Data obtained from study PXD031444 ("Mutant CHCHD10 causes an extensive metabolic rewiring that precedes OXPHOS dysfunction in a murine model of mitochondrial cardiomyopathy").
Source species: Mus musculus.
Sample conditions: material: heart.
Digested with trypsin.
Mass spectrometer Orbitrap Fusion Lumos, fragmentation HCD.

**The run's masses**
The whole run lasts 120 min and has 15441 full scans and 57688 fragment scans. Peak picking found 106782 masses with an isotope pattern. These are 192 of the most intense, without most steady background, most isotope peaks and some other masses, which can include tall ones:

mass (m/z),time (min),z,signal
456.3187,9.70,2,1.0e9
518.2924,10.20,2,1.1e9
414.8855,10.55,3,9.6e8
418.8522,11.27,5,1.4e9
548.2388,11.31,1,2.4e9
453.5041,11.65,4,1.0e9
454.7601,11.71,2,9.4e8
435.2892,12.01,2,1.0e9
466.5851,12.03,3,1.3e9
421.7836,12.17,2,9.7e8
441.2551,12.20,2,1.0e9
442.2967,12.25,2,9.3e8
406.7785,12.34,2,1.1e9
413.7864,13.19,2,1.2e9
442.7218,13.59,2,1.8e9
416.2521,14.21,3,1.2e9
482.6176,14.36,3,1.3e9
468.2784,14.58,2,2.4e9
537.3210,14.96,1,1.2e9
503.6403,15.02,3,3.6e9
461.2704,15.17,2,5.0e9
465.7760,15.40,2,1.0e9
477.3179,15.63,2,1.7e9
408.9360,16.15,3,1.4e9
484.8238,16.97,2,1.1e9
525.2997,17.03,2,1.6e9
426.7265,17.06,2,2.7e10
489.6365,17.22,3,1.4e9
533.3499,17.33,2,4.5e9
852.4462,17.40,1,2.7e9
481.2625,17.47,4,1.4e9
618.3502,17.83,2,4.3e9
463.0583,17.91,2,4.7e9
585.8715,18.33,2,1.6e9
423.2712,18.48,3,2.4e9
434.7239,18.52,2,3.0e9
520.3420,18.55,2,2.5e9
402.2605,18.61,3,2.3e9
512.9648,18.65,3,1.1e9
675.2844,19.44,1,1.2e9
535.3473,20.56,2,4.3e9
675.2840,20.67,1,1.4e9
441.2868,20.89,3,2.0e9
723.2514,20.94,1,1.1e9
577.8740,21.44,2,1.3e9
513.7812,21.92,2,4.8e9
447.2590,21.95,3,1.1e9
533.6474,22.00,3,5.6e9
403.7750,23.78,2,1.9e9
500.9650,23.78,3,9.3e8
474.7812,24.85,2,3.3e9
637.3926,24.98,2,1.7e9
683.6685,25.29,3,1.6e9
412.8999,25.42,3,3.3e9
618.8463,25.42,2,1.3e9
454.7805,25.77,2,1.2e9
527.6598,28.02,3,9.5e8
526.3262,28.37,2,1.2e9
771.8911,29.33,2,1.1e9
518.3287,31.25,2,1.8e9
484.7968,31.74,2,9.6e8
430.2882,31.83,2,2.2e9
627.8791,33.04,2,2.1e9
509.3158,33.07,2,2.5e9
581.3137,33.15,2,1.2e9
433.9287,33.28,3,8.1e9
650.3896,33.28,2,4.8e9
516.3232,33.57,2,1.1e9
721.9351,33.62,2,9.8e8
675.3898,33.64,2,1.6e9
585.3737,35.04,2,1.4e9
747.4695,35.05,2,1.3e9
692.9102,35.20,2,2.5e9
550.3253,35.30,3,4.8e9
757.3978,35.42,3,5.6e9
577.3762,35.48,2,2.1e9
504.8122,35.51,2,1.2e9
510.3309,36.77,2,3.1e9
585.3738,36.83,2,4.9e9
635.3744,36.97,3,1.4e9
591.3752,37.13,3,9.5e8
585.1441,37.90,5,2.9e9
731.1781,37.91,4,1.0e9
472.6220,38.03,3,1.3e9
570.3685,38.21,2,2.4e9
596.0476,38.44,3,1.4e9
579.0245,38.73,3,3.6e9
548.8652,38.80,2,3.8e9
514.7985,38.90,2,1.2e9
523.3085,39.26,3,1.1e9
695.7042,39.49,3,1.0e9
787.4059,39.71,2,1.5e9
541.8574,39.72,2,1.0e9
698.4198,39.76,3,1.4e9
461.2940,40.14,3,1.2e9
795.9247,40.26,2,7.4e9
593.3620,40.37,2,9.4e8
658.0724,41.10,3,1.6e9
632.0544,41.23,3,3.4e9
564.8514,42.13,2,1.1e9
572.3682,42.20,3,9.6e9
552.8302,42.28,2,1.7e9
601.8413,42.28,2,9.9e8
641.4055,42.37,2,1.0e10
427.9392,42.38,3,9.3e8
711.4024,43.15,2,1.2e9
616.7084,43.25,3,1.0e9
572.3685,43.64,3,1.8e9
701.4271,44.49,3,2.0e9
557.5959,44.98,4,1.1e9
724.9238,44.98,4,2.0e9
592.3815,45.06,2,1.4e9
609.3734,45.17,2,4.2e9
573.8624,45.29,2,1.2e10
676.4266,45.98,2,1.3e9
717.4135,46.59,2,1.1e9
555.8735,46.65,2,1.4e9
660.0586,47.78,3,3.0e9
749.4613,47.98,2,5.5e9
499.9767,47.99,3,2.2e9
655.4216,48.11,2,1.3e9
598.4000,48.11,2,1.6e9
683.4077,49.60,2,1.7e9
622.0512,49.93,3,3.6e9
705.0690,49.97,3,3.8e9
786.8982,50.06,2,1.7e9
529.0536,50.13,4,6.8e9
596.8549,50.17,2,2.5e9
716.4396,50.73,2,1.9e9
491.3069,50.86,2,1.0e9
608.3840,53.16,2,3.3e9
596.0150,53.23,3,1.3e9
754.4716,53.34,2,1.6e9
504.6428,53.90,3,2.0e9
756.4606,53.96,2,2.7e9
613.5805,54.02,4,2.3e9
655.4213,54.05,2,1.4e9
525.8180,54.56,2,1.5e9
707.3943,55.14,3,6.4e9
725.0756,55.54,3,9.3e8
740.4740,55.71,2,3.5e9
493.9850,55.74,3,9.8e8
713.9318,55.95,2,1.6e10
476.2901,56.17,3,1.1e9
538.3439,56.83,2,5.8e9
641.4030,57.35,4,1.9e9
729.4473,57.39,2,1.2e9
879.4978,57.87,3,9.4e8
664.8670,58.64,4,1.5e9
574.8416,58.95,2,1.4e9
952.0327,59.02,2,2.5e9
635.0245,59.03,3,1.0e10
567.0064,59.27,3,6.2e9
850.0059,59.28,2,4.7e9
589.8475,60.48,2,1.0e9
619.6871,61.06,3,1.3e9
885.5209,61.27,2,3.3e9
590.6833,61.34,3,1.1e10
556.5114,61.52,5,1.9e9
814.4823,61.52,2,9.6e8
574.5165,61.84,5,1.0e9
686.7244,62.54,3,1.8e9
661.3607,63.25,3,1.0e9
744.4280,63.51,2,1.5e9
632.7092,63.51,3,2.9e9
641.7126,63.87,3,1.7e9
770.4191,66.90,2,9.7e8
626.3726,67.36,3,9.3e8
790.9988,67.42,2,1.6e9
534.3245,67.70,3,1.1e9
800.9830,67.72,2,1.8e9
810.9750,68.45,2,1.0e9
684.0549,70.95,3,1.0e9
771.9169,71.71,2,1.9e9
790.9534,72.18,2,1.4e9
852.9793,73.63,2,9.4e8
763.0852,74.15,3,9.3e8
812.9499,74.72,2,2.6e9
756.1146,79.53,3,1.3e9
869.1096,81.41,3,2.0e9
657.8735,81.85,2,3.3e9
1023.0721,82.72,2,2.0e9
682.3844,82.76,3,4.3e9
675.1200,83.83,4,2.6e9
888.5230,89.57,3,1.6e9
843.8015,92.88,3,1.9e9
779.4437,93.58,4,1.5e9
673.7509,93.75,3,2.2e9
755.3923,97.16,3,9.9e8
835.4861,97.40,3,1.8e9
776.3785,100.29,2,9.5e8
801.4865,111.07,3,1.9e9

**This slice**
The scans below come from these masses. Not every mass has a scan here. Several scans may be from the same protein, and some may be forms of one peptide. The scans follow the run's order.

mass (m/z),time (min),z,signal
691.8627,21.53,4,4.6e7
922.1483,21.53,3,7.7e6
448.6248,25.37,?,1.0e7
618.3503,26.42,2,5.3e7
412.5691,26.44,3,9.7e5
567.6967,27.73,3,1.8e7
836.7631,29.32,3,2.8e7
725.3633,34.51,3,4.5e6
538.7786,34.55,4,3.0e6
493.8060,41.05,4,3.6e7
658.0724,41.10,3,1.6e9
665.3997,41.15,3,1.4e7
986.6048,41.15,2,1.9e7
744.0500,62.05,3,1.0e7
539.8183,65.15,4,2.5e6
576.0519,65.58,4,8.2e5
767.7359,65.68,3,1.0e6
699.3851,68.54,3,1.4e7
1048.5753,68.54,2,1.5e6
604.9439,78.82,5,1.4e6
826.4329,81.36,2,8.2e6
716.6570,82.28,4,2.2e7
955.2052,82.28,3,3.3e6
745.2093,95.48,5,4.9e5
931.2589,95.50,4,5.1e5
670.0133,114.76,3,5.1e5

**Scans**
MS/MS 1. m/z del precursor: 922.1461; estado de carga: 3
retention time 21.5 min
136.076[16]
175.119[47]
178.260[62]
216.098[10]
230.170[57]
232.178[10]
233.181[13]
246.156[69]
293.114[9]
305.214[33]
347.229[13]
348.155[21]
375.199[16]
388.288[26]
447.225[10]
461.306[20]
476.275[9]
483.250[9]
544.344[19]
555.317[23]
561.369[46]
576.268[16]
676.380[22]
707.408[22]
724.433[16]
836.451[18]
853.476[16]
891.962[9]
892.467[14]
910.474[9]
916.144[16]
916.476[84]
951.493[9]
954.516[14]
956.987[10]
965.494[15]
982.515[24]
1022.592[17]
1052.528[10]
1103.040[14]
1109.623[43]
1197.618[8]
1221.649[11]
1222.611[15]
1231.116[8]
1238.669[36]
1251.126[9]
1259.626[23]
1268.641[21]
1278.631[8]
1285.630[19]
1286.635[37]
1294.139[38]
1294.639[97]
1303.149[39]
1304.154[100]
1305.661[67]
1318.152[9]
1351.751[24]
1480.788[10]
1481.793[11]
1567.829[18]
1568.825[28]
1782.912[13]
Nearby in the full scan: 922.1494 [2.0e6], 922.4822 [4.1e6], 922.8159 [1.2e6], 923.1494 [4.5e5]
Identified fragments: {"136.08": "imm Y", "175.12": "y1", "216.10": "internal-SQ", "246.16": "y2", "293.11": "internal-YE", "305.21": "cleaved tag", "375.20": "y3", "483.25": "b5-NH3^2", "544.34": "b2-NH3", "555.32": "y7^2", "561.37": "b2", "676.38": "y9^2", "707.41": "b3-NH3", "724.43": "b3", "836.45": "b4-NH3", "853.48": "b4", "891.96": "y13^2", "892.47": "y13^2 M+1", "916.14": "p-H2O^3", "916.48": "p-NH3^3", "965.49": "b5-NH3", "982.52": "b5", "1022.59": "y6", "1052.53": "b6-NH3", "1109.62": "y7", "1197.62": "b7", "1221.65": "y8-NH3", "1238.67": "y8", "1351.75": "y9", "1480.79": "y10", "1481.79": "y10 M+1", "1567.83": "y11", "1568.83": "y11 M+1", "1782.91": "y13"}
Interpretation: QK(tmtpro)YEESQSELESSQK(tmtpro)EAR
Confidence: very high
Could also be: none close
Protein: Myosin-6 (Myh6, Q02566) (or a close relative)

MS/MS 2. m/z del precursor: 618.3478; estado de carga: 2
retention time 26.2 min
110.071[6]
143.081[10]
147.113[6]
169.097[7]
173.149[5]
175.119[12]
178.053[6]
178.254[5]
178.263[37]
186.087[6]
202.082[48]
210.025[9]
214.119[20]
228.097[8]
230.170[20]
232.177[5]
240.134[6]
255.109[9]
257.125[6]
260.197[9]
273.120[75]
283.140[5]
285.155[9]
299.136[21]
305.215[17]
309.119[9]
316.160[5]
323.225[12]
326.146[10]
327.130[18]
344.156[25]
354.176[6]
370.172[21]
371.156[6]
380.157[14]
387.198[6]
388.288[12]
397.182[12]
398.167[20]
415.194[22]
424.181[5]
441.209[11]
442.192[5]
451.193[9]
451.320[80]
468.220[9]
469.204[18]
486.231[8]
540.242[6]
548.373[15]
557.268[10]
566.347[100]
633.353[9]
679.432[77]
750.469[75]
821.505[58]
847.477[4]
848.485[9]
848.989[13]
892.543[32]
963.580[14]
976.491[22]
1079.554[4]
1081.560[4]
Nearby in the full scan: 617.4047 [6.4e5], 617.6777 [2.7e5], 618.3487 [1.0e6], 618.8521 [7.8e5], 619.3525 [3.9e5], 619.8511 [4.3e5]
Identified fragments: {"143.08": "internal-AA", "186.09": "internal-NA", "202.08": "b2", "214.12": "internal-AAA", "255.11": "b3-H2O", "257.13": "internal-NAA", "273.12": "b3", "285.16": "internal-AAAA", "305.22": "cleaved tag", "316.16": "a4", "326.15": "b4-H2O", "327.13": "b4-NH3", "344.16": "b4", "387.20": "a5", "397.18": "b5-H2O", "398.17": "b5-NH3", "415.19": "b5", "451.32": "y1", "468.22": "b6-H2O", "469.20": "b6-NH3", "486.23": "b6", "540.24": "b7-NH3", "557.27": "b7", "566.35": "y2", "679.43": "y3", "750.47": "y4", "821.51": "y5", "892.54": "y6", "963.58": "y7"}
Interpretation: SNAAAAALDK(tmtpro)
Confidence: very high
Could also be: none close
Protein: Myosin-6 (Myh6, Q02566) (or a close relative)

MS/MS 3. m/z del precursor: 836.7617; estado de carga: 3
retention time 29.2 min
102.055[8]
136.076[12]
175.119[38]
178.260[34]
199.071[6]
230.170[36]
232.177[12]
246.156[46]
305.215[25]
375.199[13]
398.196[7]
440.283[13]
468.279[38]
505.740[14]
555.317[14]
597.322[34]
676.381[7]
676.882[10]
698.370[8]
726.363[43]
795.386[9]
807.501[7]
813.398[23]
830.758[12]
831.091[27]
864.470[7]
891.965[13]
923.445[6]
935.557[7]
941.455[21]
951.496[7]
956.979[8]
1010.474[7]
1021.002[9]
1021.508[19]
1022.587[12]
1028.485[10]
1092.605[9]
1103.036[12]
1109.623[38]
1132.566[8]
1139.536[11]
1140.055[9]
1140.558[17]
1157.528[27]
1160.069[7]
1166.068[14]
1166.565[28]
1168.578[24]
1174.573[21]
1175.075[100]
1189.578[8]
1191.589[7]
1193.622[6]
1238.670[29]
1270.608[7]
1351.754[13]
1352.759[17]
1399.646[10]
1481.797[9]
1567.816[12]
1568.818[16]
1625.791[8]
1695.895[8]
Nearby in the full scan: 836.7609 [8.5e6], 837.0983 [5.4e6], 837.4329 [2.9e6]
Compared with scan 1, the neutral mass is about 256.15 Da lighter. Shared peaks include scan 1's y6, y7, y7^2, y8, y9, y9^2, y11 and y13^2. Shifted by that mass: that scan's b3 to 468.28 (b1 here), b4 to 597.32 (b2 here), b5 to 726.36 (b3 here), b7 to 941.46 (b5 here).
Identified fragments: {"102.06": "imm E", "136.08": "imm Y", "175.12": "y1", "246.16": "y2", "305.22": "cleaved tag", "375.20": "y3", "440.28": "a1", "468.28": "b1", "555.32": "y7^2", "597.32": "b2", "676.38": "y9^2", "676.88": "y9^2 M+1", "698.37": "a3", "726.36": "b3", "795.39": "b4-H2O", "807.50": "y4", "813.40": "b4", "830.76": "p-H2O^3", "831.09": "p-NH3^3", "891.97": "y13^2", "923.45": "b5-H2O", "935.56": "y5", "941.46": "b5", "1010.47": "b6-H2O", "1021.00": "y15^2", "1021.51": "y15^2 M+1", "1022.59": "y6", "1028.49": "b6", "1092.61": "y7-NH3", "1109.62": "y7", "1157.53": "b7", "1238.67": "y8", "1270.61": "b8", "1351.75": "y9", "1352.76": "y9 M+1", "1399.65": "b9", "1567.82": "y11", "1568.82": "y11 M+1", "1695.90": "y12"}
Interpretation: (tmtpro)-YEESQSELESSQK(tmtpro)EAR
Confidence: very high
Could also be: none close
Protein: Myosin-6 (Myh6, Q02566) (or a close relative)

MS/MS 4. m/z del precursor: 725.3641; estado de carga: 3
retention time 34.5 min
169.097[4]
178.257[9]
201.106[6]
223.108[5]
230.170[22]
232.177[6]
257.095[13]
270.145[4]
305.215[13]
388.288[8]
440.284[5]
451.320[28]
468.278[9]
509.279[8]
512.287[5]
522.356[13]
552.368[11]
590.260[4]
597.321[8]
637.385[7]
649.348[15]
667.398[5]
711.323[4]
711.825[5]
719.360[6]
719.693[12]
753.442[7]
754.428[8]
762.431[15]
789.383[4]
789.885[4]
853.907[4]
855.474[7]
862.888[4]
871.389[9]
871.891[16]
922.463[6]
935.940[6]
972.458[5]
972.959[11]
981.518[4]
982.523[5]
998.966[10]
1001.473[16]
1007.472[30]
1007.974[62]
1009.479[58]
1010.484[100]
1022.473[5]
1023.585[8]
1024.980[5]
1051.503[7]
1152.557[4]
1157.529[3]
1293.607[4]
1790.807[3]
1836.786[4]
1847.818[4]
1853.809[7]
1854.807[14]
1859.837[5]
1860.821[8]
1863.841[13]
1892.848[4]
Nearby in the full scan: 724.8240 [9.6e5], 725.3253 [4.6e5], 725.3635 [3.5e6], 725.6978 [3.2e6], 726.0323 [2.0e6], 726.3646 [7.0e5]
Identified fragments: {"305.22": "cleaved tag", "440.28": "a1", "451.32": "y1", "468.28": "b1", "509.28": "y6^2", "597.32": "b2", "719.36": "p-H2O^3", "719.69": "p-NH3^3", "753.44": "y4", "789.38": "y11^2", "789.89": "y11^2 M+1", "853.91": "y12^2", "1010.48": "b6-H2O", "1157.53": "b7"}
Interpretation: (tmtpro)-YEESQSELESSQK(tmtpro), carrying a sodium ion in place of a proton (+21.982 Da) at an undetermined site
Confidence: very low
Could also be: none close
Protein: Myosin-6 (Myh6, Q02566) (or a close relative), if the peptide is right

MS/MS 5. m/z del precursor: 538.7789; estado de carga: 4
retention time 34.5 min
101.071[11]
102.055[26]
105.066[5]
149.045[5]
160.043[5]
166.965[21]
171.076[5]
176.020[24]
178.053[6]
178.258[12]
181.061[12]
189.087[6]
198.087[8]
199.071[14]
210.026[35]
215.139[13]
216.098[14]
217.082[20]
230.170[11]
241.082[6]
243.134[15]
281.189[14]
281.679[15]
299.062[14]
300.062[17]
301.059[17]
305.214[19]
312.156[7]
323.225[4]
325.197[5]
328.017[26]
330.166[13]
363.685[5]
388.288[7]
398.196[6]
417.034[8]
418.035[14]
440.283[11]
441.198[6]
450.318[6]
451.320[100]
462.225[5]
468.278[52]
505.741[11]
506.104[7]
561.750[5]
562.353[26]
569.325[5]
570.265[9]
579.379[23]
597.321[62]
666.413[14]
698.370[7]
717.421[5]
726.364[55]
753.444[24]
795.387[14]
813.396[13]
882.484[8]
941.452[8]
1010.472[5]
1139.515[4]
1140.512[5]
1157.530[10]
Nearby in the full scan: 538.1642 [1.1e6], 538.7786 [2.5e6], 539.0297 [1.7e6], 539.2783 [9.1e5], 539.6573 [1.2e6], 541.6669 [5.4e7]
Compared with scan 3, this peptide measures about 356.18 Da lighter. The peaks in common include scan 3's b1, b2, b3, b4, b5 and b7. Shifted by that mass: scan 3's y4 to 451.32 (y1 here), y5 to 579.38 (y2 here), y6 to 666.41 (y3 here), y7 to 753.44 (y4 here), y8 to 882.48 (y5 here).
Identified fragments: {"101.07": "imm Q", "102.06": "imm E", "189.09": "internal-ES-CO", "198.09": "internal-SQ-H2O", "199.07": "internal-ES-H2O", "215.14": "internal-EL-CO", "216.10": "internal-SQ", "217.08": "internal-ES", "243.13": "internal-EL", "281.68": "y2-NH3^2", "305.21": "cleaved tag", "312.16": "internal-SEL-H2O", "325.20": "y3-NH3^2", "330.17": "internal-SEL", "440.28": "a1", "451.32": "y1", "468.28": "b1", "562.35": "y2-NH3", "569.33": "a2", "579.38": "y2", "597.32": "b2", "666.41": "y3", "698.37": "a3", "726.36": "b3", "753.44": "y4", "795.39": "b4-H2O", "813.40": "b4", "882.48": "y5", "941.45": "b5", "1010.47": "b6-H2O", "1139.52": "b7-H2O", "1140.51": "b7-NH3", "1157.53": "b7"}
Interpretation: (tmtpro)-YEESQSELESSQK(tmtpro)
Confidence: very high
Could also be: none close
Protein: Myosin-6 (Myh6, Q02566) (or a close relative)

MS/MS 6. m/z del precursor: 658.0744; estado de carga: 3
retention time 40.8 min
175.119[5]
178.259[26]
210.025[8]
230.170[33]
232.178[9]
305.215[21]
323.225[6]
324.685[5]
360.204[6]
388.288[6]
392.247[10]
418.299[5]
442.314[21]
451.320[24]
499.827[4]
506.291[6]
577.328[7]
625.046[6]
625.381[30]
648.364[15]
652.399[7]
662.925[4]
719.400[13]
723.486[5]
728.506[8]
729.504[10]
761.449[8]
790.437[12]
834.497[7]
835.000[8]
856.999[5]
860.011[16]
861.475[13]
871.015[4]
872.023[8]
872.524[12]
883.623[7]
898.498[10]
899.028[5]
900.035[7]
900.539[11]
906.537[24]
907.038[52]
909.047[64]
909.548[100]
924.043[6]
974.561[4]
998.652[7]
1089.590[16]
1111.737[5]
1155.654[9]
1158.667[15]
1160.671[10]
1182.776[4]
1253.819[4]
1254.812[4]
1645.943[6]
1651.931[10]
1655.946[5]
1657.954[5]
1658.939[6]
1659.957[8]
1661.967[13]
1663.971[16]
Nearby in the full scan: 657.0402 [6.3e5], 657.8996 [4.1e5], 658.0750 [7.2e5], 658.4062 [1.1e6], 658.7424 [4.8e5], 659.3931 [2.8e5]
Identified fragments: {"305.22": "cleaved tag", "392.25": "b1", "442.31": "y2^2", "451.32": "y1", "499.83": "y3^2", "506.29": "b2", "577.33": "b3", "648.36": "b4", "652.40": "p-NH3^3", "662.93": "y7^2", "719.40": "b5", "761.45": "b10^2", "790.44": "b6", "861.48": "b7", "883.62": "y2", "974.56": "b8", "998.65": "y3", "1089.59": "b9", "1111.74": "y4", "1182.78": "y5", "1253.82": "y6", "1254.81": "y6 M+1"}
Interpretation: (tmtpro)-SNAAAAALDK(tmtpro)K(tmtpro)
Confidence: very high
Could also be: none close
Protein: Myosin-6 (Myh6, Q02566) (or a close relative)

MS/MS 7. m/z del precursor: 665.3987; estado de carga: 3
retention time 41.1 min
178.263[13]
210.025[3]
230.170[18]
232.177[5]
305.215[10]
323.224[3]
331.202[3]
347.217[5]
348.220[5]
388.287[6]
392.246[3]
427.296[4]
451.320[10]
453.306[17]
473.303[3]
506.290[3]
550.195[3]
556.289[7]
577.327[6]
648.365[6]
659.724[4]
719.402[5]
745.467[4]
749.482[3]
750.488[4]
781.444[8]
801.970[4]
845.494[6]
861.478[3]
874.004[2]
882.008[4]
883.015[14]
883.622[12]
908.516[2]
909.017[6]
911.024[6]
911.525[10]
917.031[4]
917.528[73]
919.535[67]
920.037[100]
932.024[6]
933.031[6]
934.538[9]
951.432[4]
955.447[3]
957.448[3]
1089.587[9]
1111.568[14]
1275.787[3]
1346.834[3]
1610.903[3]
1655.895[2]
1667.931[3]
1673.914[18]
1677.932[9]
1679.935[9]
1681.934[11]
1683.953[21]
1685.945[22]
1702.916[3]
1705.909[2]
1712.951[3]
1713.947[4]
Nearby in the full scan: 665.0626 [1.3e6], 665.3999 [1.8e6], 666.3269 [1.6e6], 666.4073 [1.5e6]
Identified fragments: {"305.22": "cleaved tag", "392.25": "b1", "451.32": "y1", "506.29": "b2", "577.33": "b3", "648.37": "b4", "659.72": "p-NH3^3", "719.40": "b5", "801.97": "y10^2", "861.48": "b7", "883.62": "y2", "1111.57": "b9", "1275.79": "y6", "1346.83": "y7"}
Interpretation: (tmtpro)-SNAAAAALDK(tmtpro)K(tmtpro) with a sodium ion in place of a proton (+21.982 Da); the site is not settled
Confidence: low
Could also be: none close
Protein: Myosin-6 (Myh6, Q02566) (or a close relative), if the peptide is right

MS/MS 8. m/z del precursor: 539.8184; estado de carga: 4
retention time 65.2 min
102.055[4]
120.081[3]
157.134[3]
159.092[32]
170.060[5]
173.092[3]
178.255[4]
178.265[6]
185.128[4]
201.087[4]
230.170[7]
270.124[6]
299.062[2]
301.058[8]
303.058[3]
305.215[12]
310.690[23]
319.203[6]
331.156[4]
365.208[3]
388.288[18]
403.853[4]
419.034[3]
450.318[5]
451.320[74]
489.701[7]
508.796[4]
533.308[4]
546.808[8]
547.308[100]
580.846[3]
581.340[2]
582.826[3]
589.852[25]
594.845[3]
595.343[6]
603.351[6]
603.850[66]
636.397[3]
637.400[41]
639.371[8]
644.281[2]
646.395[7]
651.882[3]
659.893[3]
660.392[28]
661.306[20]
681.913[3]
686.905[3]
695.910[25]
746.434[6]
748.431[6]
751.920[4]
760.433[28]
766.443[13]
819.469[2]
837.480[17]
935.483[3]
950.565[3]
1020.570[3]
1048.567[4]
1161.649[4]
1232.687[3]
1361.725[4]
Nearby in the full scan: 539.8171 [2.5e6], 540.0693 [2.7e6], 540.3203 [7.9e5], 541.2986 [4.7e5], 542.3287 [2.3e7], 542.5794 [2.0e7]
Identified fragments: {"102.06": "imm E", "120.08": "imm F", "157.13": "internal-LA-CO", "159.09": "imm W", "173.09": "internal-AE-CO", "185.13": "internal-LA", "201.09": "internal-AE", "305.22": "cleaved tag", "310.69": "y2-NH3^2", "319.20": "y2^2", "331.16": "b5^2", "365.21": "b6^3", "451.32": "y1", "547.31": "b6^2", "594.85": "b7-H2O^2", "595.34": "b7-NH3^2", "603.85": "b7^2", "637.40": "y2", "644.28": "b5-NH3", "651.88": "b8-NH3^2", "660.39": "b8^2", "661.31": "b5", "686.91": "b9-H2O^2", "695.91": "b9^2", "748.43": "y3-H2O", "751.92": "b10-NH3^2", "760.43": "b10^2", "766.44": "y3", "819.47": "y4-H2O", "837.48": "y4", "950.57": "y5"}
Interpretation: QRNFDK(tmtpro)ILAEWK(tmtpro)
Confidence: very high
Could also be: none close
Protein: Myosin-6 (Myh6, Q02566) (or a close relative)

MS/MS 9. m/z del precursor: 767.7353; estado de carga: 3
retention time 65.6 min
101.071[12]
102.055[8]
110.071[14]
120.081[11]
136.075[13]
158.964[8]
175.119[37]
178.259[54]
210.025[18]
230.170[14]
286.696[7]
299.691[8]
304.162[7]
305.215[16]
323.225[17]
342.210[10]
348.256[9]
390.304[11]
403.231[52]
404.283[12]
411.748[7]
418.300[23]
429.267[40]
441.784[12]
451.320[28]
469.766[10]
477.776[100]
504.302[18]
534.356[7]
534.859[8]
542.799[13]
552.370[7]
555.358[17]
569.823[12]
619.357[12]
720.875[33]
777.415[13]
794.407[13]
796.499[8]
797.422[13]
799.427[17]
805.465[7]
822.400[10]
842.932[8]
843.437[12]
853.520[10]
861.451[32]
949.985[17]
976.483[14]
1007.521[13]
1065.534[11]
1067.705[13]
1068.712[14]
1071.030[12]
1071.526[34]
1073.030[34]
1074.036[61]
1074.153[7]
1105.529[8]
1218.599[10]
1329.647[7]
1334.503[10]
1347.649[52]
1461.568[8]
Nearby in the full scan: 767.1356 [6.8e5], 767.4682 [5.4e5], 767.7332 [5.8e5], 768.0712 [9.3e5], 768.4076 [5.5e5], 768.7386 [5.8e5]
Identified fragments: {"101.07": "imm Q", "102.06": "imm E", "110.07": "imm H", "175.12": "y1", "299.69": "b2^2", "304.16": "y2", "305.22": "cleaved tag", "403.23": "y3", "411.75": "b4-NH3^2", "477.78": "b5^2", "720.88": "b9^2", "777.42": "b10^2", "842.93": "b11^2", "843.44": "y7-H2O", "861.45": "y7", "949.99": "b13^2", "976.48": "y8", "1105.53": "y9", "1218.60": "y10", "1329.65": "y11-H2O", "1347.65": "y11"}
Interpretation: (tmtpro)-HRLQN(deam)EIEDLMVDVER
Confidence: high
Could also be: none close
Protein: Myosin-6 (Myh6, Q02566) (or a close relative)

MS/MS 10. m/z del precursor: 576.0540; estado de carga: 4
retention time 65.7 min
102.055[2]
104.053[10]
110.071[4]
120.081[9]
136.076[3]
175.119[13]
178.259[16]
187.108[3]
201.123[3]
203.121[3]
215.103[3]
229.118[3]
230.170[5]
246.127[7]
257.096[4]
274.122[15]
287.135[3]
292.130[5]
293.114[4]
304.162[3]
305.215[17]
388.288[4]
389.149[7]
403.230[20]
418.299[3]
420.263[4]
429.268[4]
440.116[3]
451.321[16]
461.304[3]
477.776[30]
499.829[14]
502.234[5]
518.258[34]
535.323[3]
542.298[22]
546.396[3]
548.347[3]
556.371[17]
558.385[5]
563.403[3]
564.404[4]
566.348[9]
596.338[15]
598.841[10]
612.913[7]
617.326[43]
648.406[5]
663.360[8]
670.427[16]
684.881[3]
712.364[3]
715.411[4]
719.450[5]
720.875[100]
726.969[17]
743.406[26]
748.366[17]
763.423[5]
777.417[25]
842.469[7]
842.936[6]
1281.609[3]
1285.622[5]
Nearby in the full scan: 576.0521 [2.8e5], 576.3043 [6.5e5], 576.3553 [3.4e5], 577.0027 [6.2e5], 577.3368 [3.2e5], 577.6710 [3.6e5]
The same neutral mass as scan 9, in a different charge state and at about the same time. The peaks in common include scan 9's b5^2, b9^2, b10^2, b11^2, y1, y2 and y3.
Identified fragments: {"102.06": "imm E", "104.05": "imm M", "110.07": "imm H", "175.12": "y1", "187.11": "internal-VD-CO", "201.12": "internal-DL-CO", "215.10": "internal-VD", "229.12": "internal-DL", "287.14": "y2-NH3", "304.16": "y2", "305.22": "cleaved tag", "403.23": "y3", "420.26": "b4^2", "477.78": "b5^2", "518.26": "y4", "542.30": "b6^2", "598.84": "b7^2", "617.33": "y5", "663.36": "b8^2", "712.36": "b9-NH3^2", "720.88": "b9^2", "748.37": "y6", "777.42": "b10^2", "842.94": "b11^2"}
Interpretation: (tmtpro)-HRLQN(deam)EIEDLMVDVER
Confidence: high
Could also be: none close
Protein: Myosin-6 (Myh6, Q02566) (or a close relative)

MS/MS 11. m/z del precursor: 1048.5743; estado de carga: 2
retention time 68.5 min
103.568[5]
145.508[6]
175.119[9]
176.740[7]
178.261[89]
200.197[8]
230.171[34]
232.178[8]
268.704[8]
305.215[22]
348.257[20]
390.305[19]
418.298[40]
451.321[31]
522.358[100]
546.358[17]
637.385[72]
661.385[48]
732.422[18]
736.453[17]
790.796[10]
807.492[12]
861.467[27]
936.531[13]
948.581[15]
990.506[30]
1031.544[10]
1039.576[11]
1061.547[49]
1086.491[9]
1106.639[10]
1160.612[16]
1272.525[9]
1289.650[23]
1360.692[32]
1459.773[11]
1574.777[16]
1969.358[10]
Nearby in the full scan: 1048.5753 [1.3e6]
Identified fragments: {"305.22": "cleaved tag", "390.31": "a1", "418.30": "b1", "451.32": "y1", "522.36": "y2", "546.36": "b2", "637.39": "y3", "661.39": "b3", "732.42": "b4", "736.45": "y4", "807.49": "y5", "861.47": "b5", "936.53": "y6", "990.51": "b6", "1039.58": "p-H2O^2", "1061.55": "b7", "1106.64": "y8", "1160.61": "b8", "1289.65": "b9", "1360.69": "b10", "1459.77": "b11", "1574.78": "b12"}
Interpretation: (tmtpro)-LQDAEEAVEAVN(deam)AK(tmtpro)
Confidence: very high
Could also be: none close
Protein: Myosin-6 (Myh6, Q02566) (or a close relative)

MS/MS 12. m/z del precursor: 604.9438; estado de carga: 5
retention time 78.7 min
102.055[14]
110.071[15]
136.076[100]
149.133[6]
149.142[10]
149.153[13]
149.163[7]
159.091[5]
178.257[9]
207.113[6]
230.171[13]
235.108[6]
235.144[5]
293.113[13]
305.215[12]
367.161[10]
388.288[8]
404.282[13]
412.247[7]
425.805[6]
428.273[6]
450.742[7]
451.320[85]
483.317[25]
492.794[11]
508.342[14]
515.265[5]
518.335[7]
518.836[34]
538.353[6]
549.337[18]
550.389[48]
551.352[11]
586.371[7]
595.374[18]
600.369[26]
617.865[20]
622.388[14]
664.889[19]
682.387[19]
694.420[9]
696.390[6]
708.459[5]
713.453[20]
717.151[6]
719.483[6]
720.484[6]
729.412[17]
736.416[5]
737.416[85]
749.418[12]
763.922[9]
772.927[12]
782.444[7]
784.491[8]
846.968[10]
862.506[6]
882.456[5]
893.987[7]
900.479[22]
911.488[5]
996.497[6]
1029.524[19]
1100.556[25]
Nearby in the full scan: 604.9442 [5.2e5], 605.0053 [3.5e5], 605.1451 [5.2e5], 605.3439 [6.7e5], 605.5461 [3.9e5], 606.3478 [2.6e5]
Identified fragments: {"102.06": "imm E", "110.07": "imm H", "136.08": "imm Y", "305.22": "cleaved tag", "412.25": "y7^3", "425.81": "b2^2", "428.27": "y4^2", "483.32": "b3^2", "492.79": "y5^2", "518.84": "b4^2", "549.34": "y6^2", "600.37": "b5^2", "617.87": "y7^2", "664.89": "b6^2", "682.39": "y8^2", "729.41": "b7^2", "763.92": "b8-H2O^2", "772.93": "b8^2", "782.44": "y10^2", "846.97": "y11^2", "893.99": "b10^2", "911.49": "y12^2"}
Interpretation: (tmtpro)-LK(tmtpro)N(deam)AYEESLEHLETFK(tmtpro)R
Confidence: very high
Could also be: none close
Protein: Myosin-6 (Myh6, Q02566) (or a close relative)

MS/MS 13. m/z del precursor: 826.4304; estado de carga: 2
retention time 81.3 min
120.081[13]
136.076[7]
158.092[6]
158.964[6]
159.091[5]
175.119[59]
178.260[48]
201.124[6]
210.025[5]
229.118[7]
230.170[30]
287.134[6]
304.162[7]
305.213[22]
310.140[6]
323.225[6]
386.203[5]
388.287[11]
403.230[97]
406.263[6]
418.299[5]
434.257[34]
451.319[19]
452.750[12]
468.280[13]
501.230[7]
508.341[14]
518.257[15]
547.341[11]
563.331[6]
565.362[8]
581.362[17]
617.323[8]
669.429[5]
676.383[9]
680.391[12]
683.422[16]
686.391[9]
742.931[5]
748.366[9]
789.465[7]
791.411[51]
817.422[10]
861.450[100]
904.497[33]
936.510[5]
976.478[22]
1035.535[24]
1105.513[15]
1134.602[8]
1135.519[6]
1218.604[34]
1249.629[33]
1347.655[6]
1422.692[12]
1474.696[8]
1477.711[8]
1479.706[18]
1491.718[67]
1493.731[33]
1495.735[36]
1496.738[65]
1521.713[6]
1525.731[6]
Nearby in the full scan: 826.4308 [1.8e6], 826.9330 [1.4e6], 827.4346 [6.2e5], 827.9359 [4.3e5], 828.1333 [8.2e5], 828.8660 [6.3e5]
Relative to scan 9, this peptide measures about 649.34 Da lighter. Shared peaks include scan 9's y1, y2, y3, y7, y8, y9 and y10.
Identified fragments: {"158.09": "y1-NH3", "175.12": "y1", "201.12": "internal-DL-CO", "229.12": "internal-DL", "287.13": "y2-NH3", "304.16": "y2", "305.21": "cleaved tag", "386.20": "y3-NH3", "403.23": "y3", "406.26": "a1", "434.26": "b1", "501.23": "y4-NH3", "518.26": "y4", "547.34": "b2", "617.32": "y5", "676.38": "b3", "748.37": "y6", "791.41": "b4", "817.42": "p-H2O^2", "861.45": "y7", "904.50": "b5", "976.48": "y8", "1035.54": "b6", "1105.51": "y9", "1134.60": "b7", "1218.60": "y10", "1249.63": "b8"}
Interpretation: (tmtpro)-EIEDLMVDVER
Confidence: very high
Could also be: none close
Protein: Myosin-6 (Myh6, Q02566) (or a close relative)

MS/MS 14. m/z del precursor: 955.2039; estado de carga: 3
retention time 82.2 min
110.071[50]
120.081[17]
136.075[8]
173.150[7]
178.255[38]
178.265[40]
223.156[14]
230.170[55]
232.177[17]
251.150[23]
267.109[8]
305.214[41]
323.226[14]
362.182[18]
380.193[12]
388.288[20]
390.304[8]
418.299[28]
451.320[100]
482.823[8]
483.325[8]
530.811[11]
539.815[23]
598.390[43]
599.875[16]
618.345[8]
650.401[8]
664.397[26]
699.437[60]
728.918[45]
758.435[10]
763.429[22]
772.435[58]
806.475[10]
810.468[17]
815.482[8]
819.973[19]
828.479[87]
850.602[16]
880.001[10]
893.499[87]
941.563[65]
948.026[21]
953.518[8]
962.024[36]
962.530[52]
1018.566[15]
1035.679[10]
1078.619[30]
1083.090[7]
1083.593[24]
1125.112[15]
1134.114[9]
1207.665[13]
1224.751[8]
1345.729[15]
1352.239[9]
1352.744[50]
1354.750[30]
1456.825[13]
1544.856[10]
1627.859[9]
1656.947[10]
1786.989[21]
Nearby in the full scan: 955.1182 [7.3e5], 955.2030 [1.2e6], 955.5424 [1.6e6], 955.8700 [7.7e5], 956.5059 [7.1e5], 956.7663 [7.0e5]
Identified fragments: {"110.07": "imm H", "120.08": "imm F", "136.08": "imm Y", "223.16": "internal-HL-CO", "251.15": "internal-HL", "267.11": "internal-EH", "305.21": "cleaved tag", "362.18": "internal-LEH-H2O", "380.19": "internal-LEH", "390.30": "a1", "418.30": "b1", "451.32": "y1", "482.82": "b3^2", "483.33": "b3^2 M+1", "530.81": "y6-H2O^2", "539.82": "y6^2", "598.39": "y2", "599.88": "b5^2", "664.40": "b6^2", "699.44": "y3", "728.92": "b7^2", "763.43": "b8-H2O^2", "772.44": "b8^2", "810.47": "y4-H2O", "819.97": "b9-H2O^2", "828.48": "y4", "850.60": "b2", "893.50": "b10^2", "941.56": "y5", "953.52": "b11-NH3^2", "962.02": "b11^2", "962.53": "b11^2 M+1", "1018.57": "b12^2", "1035.68": "b4", "1078.62": "y6", "1083.09": "b13^2", "1207.67": "y7", "1456.83": "b7", "1656.95": "b9"}
Interpretation: (tmtpro)-LK(tmtpro)NAYEESLEHLETFK(tmtpro)
Confidence: very high
Could also be: none close
Protein: Myosin-6 (Myh6, Q02566) (or a close relative)

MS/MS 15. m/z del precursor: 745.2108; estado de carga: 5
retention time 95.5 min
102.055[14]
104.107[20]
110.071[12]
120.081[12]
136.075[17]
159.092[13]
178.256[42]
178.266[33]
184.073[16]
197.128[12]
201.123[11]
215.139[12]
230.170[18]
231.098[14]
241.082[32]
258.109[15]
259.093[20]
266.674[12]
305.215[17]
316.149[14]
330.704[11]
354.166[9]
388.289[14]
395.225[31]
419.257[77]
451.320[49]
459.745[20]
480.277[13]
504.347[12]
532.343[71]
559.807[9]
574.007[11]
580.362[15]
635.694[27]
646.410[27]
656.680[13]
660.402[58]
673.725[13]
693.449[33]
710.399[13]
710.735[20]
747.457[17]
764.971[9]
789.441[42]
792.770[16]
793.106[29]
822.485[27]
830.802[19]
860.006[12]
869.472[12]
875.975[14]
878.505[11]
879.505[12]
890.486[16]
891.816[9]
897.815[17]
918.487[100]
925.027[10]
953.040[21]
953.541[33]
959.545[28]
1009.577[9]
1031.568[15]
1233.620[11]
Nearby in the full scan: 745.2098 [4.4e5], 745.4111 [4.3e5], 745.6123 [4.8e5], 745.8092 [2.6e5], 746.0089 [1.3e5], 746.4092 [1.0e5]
Identified fragments: {"102.06": "imm E", "110.07": "imm H", "197.13": "internal-LT-H2O", "201.12": "internal-IS", "215.14": "internal-LT", "231.10": "internal-TE", "241.08": "internal-EE-H2O", "258.11": "internal-QE", "259.09": "internal-EE", "305.22": "cleaved tag", "316.15": "internal-ISD", "419.26": "b1", "451.32": "y1", "480.28": "y5^2", "504.35": "a2", "532.34": "b2", "580.36": "y2", "635.69": "y12^3", "660.40": "b3", "693.45": "y3", "789.44": "b4", "792.77": "y16^3", "793.11": "y16^3 M+1", "822.49": "y4", "860.01": "y10^2", "890.49": "a5", "897.82": "y19^3", "918.49": "b5", "953.04": "y12^2", "953.54": "y12^2 M+1", "959.55": "y5", "1009.58": "y13^2", "1031.57": "b6", "1233.62": "b8"}
Interpretation: (tmtpro)-NLQEEISDLTEQLGEGGK(tmtpro)NVHELEK(tmtpro)
Confidence: very high
Could also be: none close
Protein: Myosin-6 (Myh6, Q02566)

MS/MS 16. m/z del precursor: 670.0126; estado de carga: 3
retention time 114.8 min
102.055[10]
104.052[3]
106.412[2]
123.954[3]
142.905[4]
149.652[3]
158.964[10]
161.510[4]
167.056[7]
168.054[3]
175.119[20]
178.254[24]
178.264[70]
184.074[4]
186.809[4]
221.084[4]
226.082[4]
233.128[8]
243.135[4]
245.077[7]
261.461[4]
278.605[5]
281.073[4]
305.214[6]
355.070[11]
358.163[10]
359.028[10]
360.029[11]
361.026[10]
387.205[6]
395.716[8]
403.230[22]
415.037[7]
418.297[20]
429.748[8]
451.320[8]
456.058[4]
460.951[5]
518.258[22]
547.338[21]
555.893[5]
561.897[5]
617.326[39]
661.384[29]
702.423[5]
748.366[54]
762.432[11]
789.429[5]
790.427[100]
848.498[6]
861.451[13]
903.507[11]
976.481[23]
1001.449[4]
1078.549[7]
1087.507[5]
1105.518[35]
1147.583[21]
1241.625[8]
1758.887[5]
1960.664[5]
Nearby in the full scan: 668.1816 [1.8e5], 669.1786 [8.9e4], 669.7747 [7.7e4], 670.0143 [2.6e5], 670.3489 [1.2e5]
Compared with scan 9, this peptide measures about 293.17 Da lighter. The peaks in common include scan 9's y1, y3, y7, y8 and y9.
Identified fragments: {"102.06": "imm E", "104.05": "imm M", "175.12": "y1", "243.14": "internal-EI", "245.08": "internal-ED", "305.21": "cleaved tag", "358.16": "internal-IED", "403.23": "y3", "418.30": "b1", "518.26": "y4", "547.34": "b2", "617.33": "y5", "661.38": "b3", "748.37": "y6", "762.43": "a4", "790.43": "b4", "861.45": "y7", "903.51": "b5", "976.48": "y8", "1087.51": "y9-H2O", "1105.52": "y9", "1147.58": "b7"}
Interpretation: (tmtpro)-LQ(deam)NEIEDLMVDVER
Confidence: high
Could also be: none close
Protein: Myosin-6 (Myh6, Q02566) (or a close relative)

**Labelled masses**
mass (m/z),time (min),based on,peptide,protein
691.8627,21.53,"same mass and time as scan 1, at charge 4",QK(tmtpro)YEESQSELESSQK(tmtpro)EAR,Myh6 (or a close relative)
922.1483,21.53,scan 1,QK(tmtpro)YEESQSELESSQK(tmtpro)EAR,Myh6 (or a close relative)
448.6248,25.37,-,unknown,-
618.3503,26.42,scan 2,SNAAAAALDK(tmtpro),Myh6 (or a close relative)
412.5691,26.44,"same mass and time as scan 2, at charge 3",SNAAAAALDK(tmtpro),Myh6 (or a close relative)
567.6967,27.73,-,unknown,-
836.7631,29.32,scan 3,(tmtpro)-YEESQSELESSQK(tmtpro)EAR,Myh6 (or a close relative)
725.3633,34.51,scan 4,"(tmtpro)-YEESQSELESSQK(tmtpro) and a sodium ion in place of a proton (+21.982 Da), position not fixed by the fragments (only a guess)","Myh6 (or a close relative), if the peptide is right"
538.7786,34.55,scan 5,(tmtpro)-YEESQSELESSQK(tmtpro),Myh6 (or a close relative)
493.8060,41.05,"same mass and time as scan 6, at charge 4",(tmtpro)-SNAAAAALDK(tmtpro)K(tmtpro),Myh6 (or a close relative)
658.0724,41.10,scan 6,(tmtpro)-SNAAAAALDK(tmtpro)K(tmtpro),Myh6 (or a close relative)
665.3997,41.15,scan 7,(tmtpro)-SNAAAAALDK(tmtpro)K(tmtpro) with a sodium ion in place of a proton (+21.982 Da); the site is not settled (only a guess),"Myh6 (or a close relative), if the peptide is right"
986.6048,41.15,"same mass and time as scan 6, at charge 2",(tmtpro)-SNAAAAALDK(tmtpro)K(tmtpro),Myh6 (or a close relative)
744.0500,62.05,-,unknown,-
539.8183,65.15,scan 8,QRNFDK(tmtpro)ILAEWK(tmtpro),Myh6 (or a close relative)
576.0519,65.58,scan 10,(tmtpro)-HRLQN(deam)EIEDLMVDVER,Myh6 (or a close relative)
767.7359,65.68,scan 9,(tmtpro)-HRLQN(deam)EIEDLMVDVER,Myh6 (or a close relative)
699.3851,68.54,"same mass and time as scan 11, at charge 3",(tmtpro)-LQDAEEAVEAVN(deam)AK(tmtpro),Myh6 (or a close relative)
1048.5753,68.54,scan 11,(tmtpro)-LQDAEEAVEAVN(deam)AK(tmtpro),Myh6 (or a close relative)
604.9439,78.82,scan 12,(tmtpro)-LK(tmtpro)N(deam)AYEESLEHLETFK(tmtpro)R,Myh6 (or a close relative)
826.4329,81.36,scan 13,(tmtpro)-EIEDLMVDVER,Myh6 (or a close relative)
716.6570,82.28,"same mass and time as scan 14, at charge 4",(tmtpro)-LK(tmtpro)NAYEESLEHLETFK(tmtpro),Myh6 (or a close relative)
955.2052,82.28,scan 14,(tmtpro)-LK(tmtpro)NAYEESLEHLETFK(tmtpro),Myh6 (or a close relative)
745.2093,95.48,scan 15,(tmtpro)-NLQEEISDLTEQLGEGGK(tmtpro)NVHELEK(tmtpro),Myh6
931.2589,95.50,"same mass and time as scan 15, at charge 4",(tmtpro)-NLQEEISDLTEQLGEGGK(tmtpro)NVHELEK(tmtpro),Myh6
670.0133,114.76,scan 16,(tmtpro)-LQ(deam)NEIEDLMVDVER,Myh6 (or a close relative)

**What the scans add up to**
- Scans 1, 2, 3, 5, 6, 8, 9, 10, 11, 12, 13, 14, 15 and 16: 13 peptides of Myosin-6 (Myh6, Q02566). These scans cover residues 1399-1412, 1421-1477, 1486-1502 and 1506-1530 of its 1938 residues. 12 of the peptides could also come from a close relative. Scans 4 and 7 may belong here too.